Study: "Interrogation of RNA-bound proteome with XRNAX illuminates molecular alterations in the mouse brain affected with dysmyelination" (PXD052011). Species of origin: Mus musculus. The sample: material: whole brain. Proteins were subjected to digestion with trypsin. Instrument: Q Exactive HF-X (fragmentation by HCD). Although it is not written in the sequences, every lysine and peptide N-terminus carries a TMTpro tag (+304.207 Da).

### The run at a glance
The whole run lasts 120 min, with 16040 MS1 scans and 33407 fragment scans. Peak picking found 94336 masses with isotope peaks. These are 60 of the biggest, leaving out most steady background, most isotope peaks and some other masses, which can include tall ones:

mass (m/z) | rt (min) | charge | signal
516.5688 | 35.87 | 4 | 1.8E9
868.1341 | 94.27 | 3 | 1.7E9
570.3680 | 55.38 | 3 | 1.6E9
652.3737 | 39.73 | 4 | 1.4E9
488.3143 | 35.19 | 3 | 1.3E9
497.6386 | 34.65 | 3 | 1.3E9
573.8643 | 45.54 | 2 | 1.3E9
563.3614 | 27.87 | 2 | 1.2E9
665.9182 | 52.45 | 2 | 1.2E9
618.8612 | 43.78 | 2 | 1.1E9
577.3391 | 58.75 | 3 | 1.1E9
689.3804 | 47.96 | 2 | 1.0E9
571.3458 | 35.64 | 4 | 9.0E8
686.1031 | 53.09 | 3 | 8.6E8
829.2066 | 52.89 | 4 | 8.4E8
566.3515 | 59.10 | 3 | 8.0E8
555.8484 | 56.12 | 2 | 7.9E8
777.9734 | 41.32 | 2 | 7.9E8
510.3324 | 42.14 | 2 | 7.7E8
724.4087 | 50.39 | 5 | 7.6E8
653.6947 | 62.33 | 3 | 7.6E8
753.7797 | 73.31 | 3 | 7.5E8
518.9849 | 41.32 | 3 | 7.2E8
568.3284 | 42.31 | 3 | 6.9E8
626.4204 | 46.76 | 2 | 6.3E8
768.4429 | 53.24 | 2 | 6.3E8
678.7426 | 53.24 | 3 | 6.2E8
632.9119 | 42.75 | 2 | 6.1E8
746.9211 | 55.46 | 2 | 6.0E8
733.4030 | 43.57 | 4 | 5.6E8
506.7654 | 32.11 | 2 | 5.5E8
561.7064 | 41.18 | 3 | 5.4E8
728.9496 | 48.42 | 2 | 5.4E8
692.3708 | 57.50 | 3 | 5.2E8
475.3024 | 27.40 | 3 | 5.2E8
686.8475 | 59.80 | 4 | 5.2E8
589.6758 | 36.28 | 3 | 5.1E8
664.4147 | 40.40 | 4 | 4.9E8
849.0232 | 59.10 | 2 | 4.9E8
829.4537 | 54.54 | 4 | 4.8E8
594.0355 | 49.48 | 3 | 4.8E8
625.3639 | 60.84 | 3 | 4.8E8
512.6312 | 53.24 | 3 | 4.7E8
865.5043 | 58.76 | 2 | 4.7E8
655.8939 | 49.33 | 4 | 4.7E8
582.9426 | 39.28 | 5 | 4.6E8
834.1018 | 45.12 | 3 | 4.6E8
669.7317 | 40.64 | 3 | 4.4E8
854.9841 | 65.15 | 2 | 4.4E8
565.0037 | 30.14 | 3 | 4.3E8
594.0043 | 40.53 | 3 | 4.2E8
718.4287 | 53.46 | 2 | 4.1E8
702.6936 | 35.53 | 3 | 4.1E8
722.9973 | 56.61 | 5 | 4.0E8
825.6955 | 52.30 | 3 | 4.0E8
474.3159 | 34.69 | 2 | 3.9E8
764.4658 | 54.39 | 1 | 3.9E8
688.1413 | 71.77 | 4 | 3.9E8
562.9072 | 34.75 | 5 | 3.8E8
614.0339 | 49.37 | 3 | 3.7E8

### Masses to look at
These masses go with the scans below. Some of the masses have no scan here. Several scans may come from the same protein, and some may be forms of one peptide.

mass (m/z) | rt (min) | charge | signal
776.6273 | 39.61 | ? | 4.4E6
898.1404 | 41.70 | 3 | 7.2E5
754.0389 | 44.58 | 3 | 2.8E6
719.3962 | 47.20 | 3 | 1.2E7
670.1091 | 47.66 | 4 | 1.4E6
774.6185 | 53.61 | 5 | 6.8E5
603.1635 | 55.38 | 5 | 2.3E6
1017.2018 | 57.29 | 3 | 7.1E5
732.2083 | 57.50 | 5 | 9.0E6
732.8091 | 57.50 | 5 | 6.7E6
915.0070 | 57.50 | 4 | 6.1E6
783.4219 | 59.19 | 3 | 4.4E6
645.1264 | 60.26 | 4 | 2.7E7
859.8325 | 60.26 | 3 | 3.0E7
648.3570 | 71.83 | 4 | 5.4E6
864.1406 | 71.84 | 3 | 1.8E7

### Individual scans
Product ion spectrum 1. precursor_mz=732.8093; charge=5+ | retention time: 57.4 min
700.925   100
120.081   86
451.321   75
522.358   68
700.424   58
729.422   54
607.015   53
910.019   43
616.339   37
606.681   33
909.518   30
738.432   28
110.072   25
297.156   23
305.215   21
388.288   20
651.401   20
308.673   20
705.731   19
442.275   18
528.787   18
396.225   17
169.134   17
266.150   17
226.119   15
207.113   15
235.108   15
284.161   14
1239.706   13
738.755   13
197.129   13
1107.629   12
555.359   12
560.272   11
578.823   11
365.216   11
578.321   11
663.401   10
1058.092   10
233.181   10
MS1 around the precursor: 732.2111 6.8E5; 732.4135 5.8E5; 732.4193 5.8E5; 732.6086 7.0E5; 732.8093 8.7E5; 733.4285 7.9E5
Possible sequences:
- SSHLPTEVTEKPQAVPVSFEFSEAK as its M+3 isotope - likely, 65%
- SSHLPTEVTEKPQ[+0.9840]AVPVSFEFSEAK as its M+2 isotope - unlikely, 20%
From: Microtubule-associated protein 1B (Map1b, P14873)
Ion assignments (best match):
451.32,y1 +K
522.36,y2 +A
651.40,y3 +E
738.43,y4 +S
616.34,b3 +SSH
308.67,b3++
729.42,b4 +L
365.22,b4++
528.79,b7++ +PTE
578.32,b8++ +V
909.52,b11++ +TEK
606.68,b11+++
1239.71,b18-H2O++
169.13,internal-VP-CO
197.13,internal-VP
207.11,internal-SF-CO
226.12,internal-PQ
235.11,internal-SF
266.15,internal-PVS-H2O
284.16,internal-PVS
297.16,internal-PQA
396.23,internal-PQAV
560.27,internal-PVSFE
663.40,internal-TEK
110.07,immonium H
120.08,immonium F
305.22,whole tag
578.82,b8++ isotope
607.02,b11+++ isotope
910.02,b11++ isotope

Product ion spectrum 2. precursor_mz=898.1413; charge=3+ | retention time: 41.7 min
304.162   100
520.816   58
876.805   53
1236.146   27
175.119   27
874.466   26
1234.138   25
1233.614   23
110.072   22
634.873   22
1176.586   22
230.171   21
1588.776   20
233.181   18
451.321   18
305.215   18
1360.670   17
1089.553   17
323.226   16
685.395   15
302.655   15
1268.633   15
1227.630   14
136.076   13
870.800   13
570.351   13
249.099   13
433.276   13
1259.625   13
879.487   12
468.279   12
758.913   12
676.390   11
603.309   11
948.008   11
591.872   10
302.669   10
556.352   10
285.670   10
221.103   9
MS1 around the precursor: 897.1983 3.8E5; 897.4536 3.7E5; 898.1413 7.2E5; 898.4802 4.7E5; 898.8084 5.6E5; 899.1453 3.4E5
Possible sequences:
- KTSDVETM[+15.9949]SSQSALALDER - confident, 99%
From: Microtubule-associated protein 1B (Map1b, P14873)
Ion assignments:
175.12,y1 +R
304.16,y2 +E
603.31,y5 +ALD
874.47,y8 +SAL
1089.55,y10 +SQ
1176.59,y11 +S
520.82,b4++
570.35,b5++ +V
634.87,b6++ +E
685.40,b7++ +T
758.91,b8++ +M[+15.9949]
1259.63,y12-CH4SO
1360.67,y13-CH4SO
1588.78,y15-CH4SO
676.39,b7-H2O++
876.81,precursor-CH4SO+++
305.22,whole tag

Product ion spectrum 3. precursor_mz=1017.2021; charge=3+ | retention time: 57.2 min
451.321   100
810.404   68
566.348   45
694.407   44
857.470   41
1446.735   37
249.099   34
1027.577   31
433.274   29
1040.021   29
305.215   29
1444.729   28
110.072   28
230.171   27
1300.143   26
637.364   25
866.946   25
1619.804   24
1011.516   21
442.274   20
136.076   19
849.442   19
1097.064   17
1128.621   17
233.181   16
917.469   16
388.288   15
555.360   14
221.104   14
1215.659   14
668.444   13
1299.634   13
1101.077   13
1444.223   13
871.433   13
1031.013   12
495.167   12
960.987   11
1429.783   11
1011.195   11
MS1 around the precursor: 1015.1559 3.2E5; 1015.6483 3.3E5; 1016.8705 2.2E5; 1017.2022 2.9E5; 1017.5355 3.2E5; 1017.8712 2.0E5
Possible sequences:
- QGFPDRESPVSDLTSTGLYQDK as its M+1 isotope - confident, 99%
From: Microtubule-associated protein 1B (Map1b, P14873)
Ion assignments:
451.32,y1 +K
566.35,y2 +D
694.41,y3 +Q
857.47,y4 +Y
1027.58,y6 +GL
1128.62,y7 +T
1215.66,y8 +S
1429.78,y10 +LT
433.27,b1 +Q
637.36,b3 +GF
849.44,b5 +PD
1619.80,b12
810.40,b12++
866.95,b13++ +L
917.47,b14++ +T
960.99,b15++ +S
1011.52,b16++ +T
1040.02,b17++ +G
1299.63,b21++
1300.14,y21-NH3++
1031.01,b17-H2O++
1011.20,precursor-NH3+++
136.08,immonium Y
305.22,whole tag

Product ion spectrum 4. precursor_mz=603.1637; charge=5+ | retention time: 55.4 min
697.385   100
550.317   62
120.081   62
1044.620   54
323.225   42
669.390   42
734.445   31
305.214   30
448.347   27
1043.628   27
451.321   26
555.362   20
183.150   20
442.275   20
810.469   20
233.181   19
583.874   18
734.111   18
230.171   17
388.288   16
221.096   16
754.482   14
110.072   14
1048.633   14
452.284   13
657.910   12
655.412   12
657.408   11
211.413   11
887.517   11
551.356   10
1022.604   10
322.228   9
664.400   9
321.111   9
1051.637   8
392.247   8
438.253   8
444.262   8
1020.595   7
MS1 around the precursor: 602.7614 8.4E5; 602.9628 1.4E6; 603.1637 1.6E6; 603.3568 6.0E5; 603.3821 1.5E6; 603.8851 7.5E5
Possible sequences:
- STGFIPIKEDFGPEKK as its M+2 isotope - confident, 99%
From: Microtubule-associated protein 1B (Map1b, P14873)
Ion assignments:
451.32,y1 +K
555.36,y4++ +PEK
583.87,y5++ +G
657.41,y6++ +F
734.11,y11+++
392.25,b1 +S
550.32,b3 +TG
697.39,b4 +F
810.47,b5 +I
1043.63,y10-NH3++
669.39,a4
887.52,internal-PIKED
120.08,immonium F
305.21,whole tag
657.91,y6++ isotope
734.45,y11+++ isotope

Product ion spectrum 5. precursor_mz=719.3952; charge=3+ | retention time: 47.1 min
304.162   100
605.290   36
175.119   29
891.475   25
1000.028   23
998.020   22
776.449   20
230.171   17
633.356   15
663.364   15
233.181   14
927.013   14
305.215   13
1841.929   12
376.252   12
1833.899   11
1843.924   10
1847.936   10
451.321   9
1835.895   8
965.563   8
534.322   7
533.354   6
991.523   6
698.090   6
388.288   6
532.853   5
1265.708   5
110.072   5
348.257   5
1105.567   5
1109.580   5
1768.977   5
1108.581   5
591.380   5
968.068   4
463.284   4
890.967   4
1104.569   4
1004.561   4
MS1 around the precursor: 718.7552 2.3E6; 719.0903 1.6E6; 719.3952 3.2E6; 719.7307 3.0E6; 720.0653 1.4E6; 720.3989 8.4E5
Possible sequences:
- ASAELDIKDVSDER - confident, 99%
From: Microtubule-associated protein 1B (Map1b, P14873)
Ion assignments:
175.12,y1 +R
304.16,y2 +E
605.29,y5 +VSD
1265.71,y8 +IKD
633.36,y8++
890.97,y13++
376.25,b1 +A
463.28,b2 +S
534.32,b3 +A
663.36,b4 +E
776.45,b5 +L
891.48,b6 +D
1004.56,b7 +I
927.01,b12++
348.26,a1
305.22,whole tag

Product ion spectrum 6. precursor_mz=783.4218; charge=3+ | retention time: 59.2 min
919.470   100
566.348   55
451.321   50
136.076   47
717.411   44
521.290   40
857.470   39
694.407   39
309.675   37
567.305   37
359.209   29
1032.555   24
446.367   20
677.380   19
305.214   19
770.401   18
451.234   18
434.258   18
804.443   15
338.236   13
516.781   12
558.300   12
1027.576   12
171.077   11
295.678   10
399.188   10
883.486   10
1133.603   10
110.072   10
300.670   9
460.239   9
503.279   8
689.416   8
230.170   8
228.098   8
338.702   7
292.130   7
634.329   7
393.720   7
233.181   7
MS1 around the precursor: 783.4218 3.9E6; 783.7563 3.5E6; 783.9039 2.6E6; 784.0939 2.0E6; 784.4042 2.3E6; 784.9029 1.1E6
Possible sequences:
- ESPVSDLTSTGLYQDK - confident, 99%
From: Microtubule-associated protein 1B (Map1b, P14873)
Ion assignments:
451.32,y1 +K
566.35,y2 +D
694.41,y3 +Q
857.47,y4 +Y
1027.58,y6 +GL
434.26,b1 +E
521.29,b2 +S
717.41,b4 +PV
804.44,b5 +S
919.47,b6 +D
1032.56,b7 +L
1133.60,b8 +T
677.38,y3-NH3
338.70,y3-H2O++
503.28,b2-H2O
689.42,a4
292.13,internal-YQ
399.19,internal-PVSD
136.08,immonium Y
305.21,whole tag

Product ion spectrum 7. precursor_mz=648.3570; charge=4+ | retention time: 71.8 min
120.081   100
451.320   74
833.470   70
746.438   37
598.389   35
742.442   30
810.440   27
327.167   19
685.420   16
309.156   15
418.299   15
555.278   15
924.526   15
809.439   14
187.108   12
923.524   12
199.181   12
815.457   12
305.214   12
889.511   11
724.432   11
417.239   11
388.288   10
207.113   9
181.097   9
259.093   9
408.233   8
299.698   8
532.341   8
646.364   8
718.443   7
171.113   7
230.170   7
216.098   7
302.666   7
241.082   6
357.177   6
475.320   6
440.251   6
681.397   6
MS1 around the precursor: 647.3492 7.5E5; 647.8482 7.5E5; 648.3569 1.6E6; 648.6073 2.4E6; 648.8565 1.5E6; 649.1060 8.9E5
Possible sequences:
- LGGDVSPTQIDVSQFGSFK - confident, 99%
From: Microtubule-associated protein 1B (Map1b, P14873)
Ion assignments:
451.32,y1 +K
598.39,y2 +F
299.70,y2++
685.42,y3 +S
742.44,y4 +G
889.51,y5 +F
418.30,b1 +L
475.32,b2 +G
532.34,b3 +G
746.44,b5 +DV
833.47,b6 +S
724.43,y4-H2O
815.46,b6-H2O
718.44,a5
187.11,internal-VS
216.10,internal-SQ
309.16,internal-PTQ-H2O
327.17,internal-PTQ
357.18,internal-QID
440.25,internal-PTQI
555.28,internal-PTQID
120.08,immonium F
305.21,whole tag

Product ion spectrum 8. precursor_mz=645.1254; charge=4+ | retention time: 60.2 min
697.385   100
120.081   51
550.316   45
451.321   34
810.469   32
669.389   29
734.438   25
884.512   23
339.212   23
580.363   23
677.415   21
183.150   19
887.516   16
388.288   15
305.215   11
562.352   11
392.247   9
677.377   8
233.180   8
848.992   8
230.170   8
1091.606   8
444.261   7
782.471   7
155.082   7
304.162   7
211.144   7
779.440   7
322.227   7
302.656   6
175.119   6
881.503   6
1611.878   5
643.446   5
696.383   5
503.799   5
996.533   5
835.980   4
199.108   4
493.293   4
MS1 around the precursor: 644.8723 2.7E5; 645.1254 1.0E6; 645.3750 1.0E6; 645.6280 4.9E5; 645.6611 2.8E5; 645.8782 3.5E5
Possible sequences:
- STGFIPIKEDFGPEK - confident, 99%
From: Microtubule-associated protein 1B (Map1b, P14873)
Ion assignments:
451.32,y1 +K
580.36,y2 +E
677.42,y3 +P
339.21,y3++
734.44,y4 +G
881.50,y5 +F
996.53,y6 +D
779.44,y8++ +KE
835.98,y9++ +I
884.51,y10++ +P
392.25,b1 +S
493.29,b2 +T
550.32,b3 +G
697.39,b4 +F
810.47,b5 +I
848.99,b10++
562.35,y2-H2O
782.47,b9-H2O++
669.39,a4
155.08,internal-GP
183.15,internal-IP-CO
211.14,internal-IP
643.45,internal-PIK
677.38,internal-KED
887.52,internal-PIKED
120.08,immonium F
305.22,whole tag

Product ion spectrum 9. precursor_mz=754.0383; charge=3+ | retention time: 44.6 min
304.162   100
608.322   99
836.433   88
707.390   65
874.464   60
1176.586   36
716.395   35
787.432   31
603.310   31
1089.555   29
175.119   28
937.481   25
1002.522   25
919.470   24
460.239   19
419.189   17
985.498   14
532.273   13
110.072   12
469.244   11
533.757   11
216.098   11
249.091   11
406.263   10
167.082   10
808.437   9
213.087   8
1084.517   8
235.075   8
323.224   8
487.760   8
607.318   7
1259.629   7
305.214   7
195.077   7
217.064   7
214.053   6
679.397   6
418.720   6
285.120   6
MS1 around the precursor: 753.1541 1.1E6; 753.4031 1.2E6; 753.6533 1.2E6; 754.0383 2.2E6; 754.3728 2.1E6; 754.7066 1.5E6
Against scan 2, this peptide measures about 432.31 Da lighter. Shared peaks include that scan's y1, y2, y5, y8, y10 and y11.
Possible sequences:
- TSDVETM[+15.9949]SSQSALALDER - confident, 99%
From: Microtubule-associated protein 1B (Map1b, P14873)
Ion assignments:
175.12,y1 +R
304.16,y2 +E
419.19,y3 +D
532.27,y4 +L
603.31,y5 +A
716.40,y6 +L
787.43,y7 +A
874.46,y8 +S
1002.52,y9 +Q
1089.56,y10 +S
1176.59,y11 +S
406.26,b1 +T
608.32,b3 +SD
707.39,b4 +V
836.43,b5 +E
937.48,b6 +T
1084.52,b7 +M[+15.9949]
985.50,y9-NH3
1259.63,y12-CH4SO
919.47,b6-H2O
679.40,a4
808.44,a5
216.10,internal-SQ
217.06,internal-M[+15.9949]S-H2O
235.08,internal-M[+15.9949]S
249.09,internal-TM[+15.9949]
305.21,whole tag

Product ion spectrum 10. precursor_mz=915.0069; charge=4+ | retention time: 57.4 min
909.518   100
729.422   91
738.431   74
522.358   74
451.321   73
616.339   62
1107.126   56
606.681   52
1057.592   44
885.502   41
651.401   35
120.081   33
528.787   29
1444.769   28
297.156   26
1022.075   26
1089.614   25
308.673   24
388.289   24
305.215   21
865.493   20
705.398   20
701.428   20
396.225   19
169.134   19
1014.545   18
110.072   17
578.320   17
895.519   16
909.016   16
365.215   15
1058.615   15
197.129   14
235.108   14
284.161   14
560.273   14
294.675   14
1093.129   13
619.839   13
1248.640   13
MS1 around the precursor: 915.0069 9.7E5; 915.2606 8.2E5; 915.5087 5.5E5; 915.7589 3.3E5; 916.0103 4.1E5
Possible sequences:
- SSHLPTEVTEKPQAVPVSFEFSEAK - confident, 99%
From: Microtubule-associated protein 1B (Map1b, P14873)
Ion assignments:
451.32,y1 +K
522.36,y2 +A
651.40,y3 +E
738.43,y4 +S
885.50,y5 +F
1014.55,y6 +E
1248.64,y8 +SF
1444.77,y10 +PV
616.34,b3 +SSH
308.67,b3++
729.42,b4 +L
365.22,b4++
528.79,b7++ +PTE
578.32,b8++ +V
909.52,b11++ +TEK
606.68,b11+++
1022.08,b13++ +PQ
1057.59,b14++ +A
705.40,b14+++
1107.13,b15++ +V
619.84,b9-H2O++
701.43,a4
169.13,internal-VP-CO
197.13,internal-VP
235.11,internal-SF
284.16,internal-PVS
297.16,internal-PQA
396.23,internal-PQAV
560.27,internal-PVSFE
110.07,immonium H
120.08,immonium F
305.22,whole tag

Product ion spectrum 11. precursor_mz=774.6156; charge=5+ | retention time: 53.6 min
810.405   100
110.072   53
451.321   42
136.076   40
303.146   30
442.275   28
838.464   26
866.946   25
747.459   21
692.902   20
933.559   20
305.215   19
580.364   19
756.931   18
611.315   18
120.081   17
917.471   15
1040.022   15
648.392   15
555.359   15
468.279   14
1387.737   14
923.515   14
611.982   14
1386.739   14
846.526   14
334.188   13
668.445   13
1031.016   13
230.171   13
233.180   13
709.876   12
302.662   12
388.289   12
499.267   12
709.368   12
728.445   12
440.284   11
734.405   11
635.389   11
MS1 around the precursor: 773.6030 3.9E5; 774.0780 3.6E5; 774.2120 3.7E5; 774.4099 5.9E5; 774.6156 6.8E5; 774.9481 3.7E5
Possible sequences:
- QGFPDRESPVSDLTSTGLYQDKQEEK as its M+2 isotope - confident, 99%
From: Microtubule-associated protein 1B (Map1b, P14873)
Ion assignments:
451.32,y1 +K
580.36,y2 +E
635.39,y5++ +KQE
692.90,y6++ +D
756.93,y7++ +Q
838.46,y8++ +Y
923.52,y10++ +GL
611.32,b8++
810.41,b12++
866.95,b13++ +L
917.47,b14++ +T
1040.02,b17++ +STG
1031.02,b17-H2O++
120.08,immonium F
136.08,immonium Y
305.22,whole tag

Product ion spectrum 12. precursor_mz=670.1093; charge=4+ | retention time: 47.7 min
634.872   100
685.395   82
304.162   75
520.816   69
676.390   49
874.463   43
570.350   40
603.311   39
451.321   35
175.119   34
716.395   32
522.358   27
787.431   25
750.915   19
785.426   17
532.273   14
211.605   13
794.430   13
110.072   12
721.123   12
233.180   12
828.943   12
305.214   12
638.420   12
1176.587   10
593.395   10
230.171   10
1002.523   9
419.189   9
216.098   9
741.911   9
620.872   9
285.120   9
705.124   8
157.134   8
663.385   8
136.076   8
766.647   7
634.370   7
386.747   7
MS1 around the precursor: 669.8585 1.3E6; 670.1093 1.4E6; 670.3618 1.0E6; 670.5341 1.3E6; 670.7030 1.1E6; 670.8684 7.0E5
Possible sequences:
- KTSDVETMSSQSALALDER as its M+1 isotope - confident, 99%
From: Microtubule-associated protein 1B (Map1b, P14873)
Ion assignments:
175.12,y1 +R
304.16,y2 +E
419.19,y3 +D
532.27,y4 +L
603.31,y5 +A
716.40,y6 +L
787.43,y7 +A
874.46,y8 +S
1002.52,y9 +Q
1176.59,y11 +SS
520.82,b4++
570.35,b5++ +V
634.87,b6++ +E
685.40,b7++ +T
750.92,b8++ +M
794.43,b9++ +S
676.39,b7-H2O++
741.91,b8-H2O++
785.43,b9-H2O++
828.94,b10-H2O++
216.10,internal-SQ
305.21,whole tag

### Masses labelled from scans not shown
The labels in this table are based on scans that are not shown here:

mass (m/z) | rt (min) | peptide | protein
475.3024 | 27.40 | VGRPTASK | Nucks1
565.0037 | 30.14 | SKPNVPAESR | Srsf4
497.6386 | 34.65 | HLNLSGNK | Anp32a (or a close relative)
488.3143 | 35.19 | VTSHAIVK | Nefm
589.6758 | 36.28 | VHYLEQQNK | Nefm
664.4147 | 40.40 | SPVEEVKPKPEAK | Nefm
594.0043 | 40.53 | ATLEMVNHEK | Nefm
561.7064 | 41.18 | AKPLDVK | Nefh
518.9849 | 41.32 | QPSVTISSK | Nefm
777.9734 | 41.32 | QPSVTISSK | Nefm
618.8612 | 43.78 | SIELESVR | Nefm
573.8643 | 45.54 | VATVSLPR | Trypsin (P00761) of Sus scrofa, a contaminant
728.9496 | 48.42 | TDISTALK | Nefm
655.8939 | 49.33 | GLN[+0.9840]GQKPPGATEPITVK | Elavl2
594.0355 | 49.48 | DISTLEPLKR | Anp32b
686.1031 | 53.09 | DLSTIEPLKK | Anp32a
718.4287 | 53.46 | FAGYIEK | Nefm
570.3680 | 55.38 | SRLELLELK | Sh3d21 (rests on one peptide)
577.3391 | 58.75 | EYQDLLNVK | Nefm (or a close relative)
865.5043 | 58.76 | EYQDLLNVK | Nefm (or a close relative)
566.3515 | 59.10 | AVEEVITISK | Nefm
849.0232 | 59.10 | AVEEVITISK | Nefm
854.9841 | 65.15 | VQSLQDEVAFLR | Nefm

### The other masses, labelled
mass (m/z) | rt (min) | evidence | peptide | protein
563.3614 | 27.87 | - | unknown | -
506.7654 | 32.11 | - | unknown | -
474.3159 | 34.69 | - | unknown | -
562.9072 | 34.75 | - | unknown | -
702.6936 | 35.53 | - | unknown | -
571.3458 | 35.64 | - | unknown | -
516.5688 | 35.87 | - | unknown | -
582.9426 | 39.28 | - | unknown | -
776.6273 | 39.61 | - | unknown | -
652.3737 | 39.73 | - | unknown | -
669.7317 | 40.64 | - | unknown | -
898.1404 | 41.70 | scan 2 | KTSDVETM[+15.9949]SSQSALALDER | Map1b
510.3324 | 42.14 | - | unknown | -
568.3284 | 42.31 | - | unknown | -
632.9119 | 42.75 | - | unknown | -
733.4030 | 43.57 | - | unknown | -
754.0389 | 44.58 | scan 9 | TSDVETM[+15.9949]SSQSALALDER | Map1b
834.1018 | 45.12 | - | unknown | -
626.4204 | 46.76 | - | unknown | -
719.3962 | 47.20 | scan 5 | ASAELDIKDVSDER | Map1b
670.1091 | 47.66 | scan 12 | KTSDVETMSSQSALALDER as its M+1 isotope | Map1b
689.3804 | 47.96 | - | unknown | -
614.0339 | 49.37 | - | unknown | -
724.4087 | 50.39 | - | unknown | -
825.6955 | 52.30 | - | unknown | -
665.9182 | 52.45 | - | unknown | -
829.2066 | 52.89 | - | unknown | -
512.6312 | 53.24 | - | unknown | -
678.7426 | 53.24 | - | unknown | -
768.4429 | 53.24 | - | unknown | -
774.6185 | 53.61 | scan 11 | QGFPDRESPVSDLTSTGLYQDKQEEK as its M+2 isotope | Map1b
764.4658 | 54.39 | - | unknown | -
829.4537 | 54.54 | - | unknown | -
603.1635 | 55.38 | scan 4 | STGFIPIKEDFGPEKK as its M+2 isotope | Map1b
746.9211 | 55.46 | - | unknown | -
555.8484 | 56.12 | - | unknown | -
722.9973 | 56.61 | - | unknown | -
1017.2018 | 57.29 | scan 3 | QGFPDRESPVSDLTSTGLYQDK as its M+1 isotope | Map1b
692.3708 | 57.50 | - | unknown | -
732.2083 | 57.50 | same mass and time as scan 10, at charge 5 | SSHLPTEVTEKPQAVPVSFEFSEAK | Map1b
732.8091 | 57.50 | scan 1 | SSHLPTEVTEKPQAVPVSFEFSEAK as its M+3 isotope (uncertain) | Map1b
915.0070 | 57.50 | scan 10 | SSHLPTEVTEKPQAVPVSFEFSEAK | Map1b
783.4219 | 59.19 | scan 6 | ESPVSDLTSTGLYQDK | Map1b
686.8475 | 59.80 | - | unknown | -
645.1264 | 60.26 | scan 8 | STGFIPIKEDFGPEK | Map1b
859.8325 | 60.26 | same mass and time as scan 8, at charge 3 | STGFIPIKEDFGPEK | Map1b
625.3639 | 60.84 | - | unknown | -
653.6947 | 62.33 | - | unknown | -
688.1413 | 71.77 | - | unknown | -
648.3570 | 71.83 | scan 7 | LGGDVSPTQIDVSQFGSFK | Map1b
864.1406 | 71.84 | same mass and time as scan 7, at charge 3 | LGGDVSPTQIDVSQFGSFK | Map1b
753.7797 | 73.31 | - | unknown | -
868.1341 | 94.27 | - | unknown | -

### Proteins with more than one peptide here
- Scans 1, 2, 3, 4, 5, 6, 7, 8, 9, 10, 11 and 12: 10 peptides of Microtubule-associated protein 1B (Map1b, P14873). These scans cover residues 1232-1245, 1340-1364, 1431-1490 and 1492-1510 of its 2464 residues.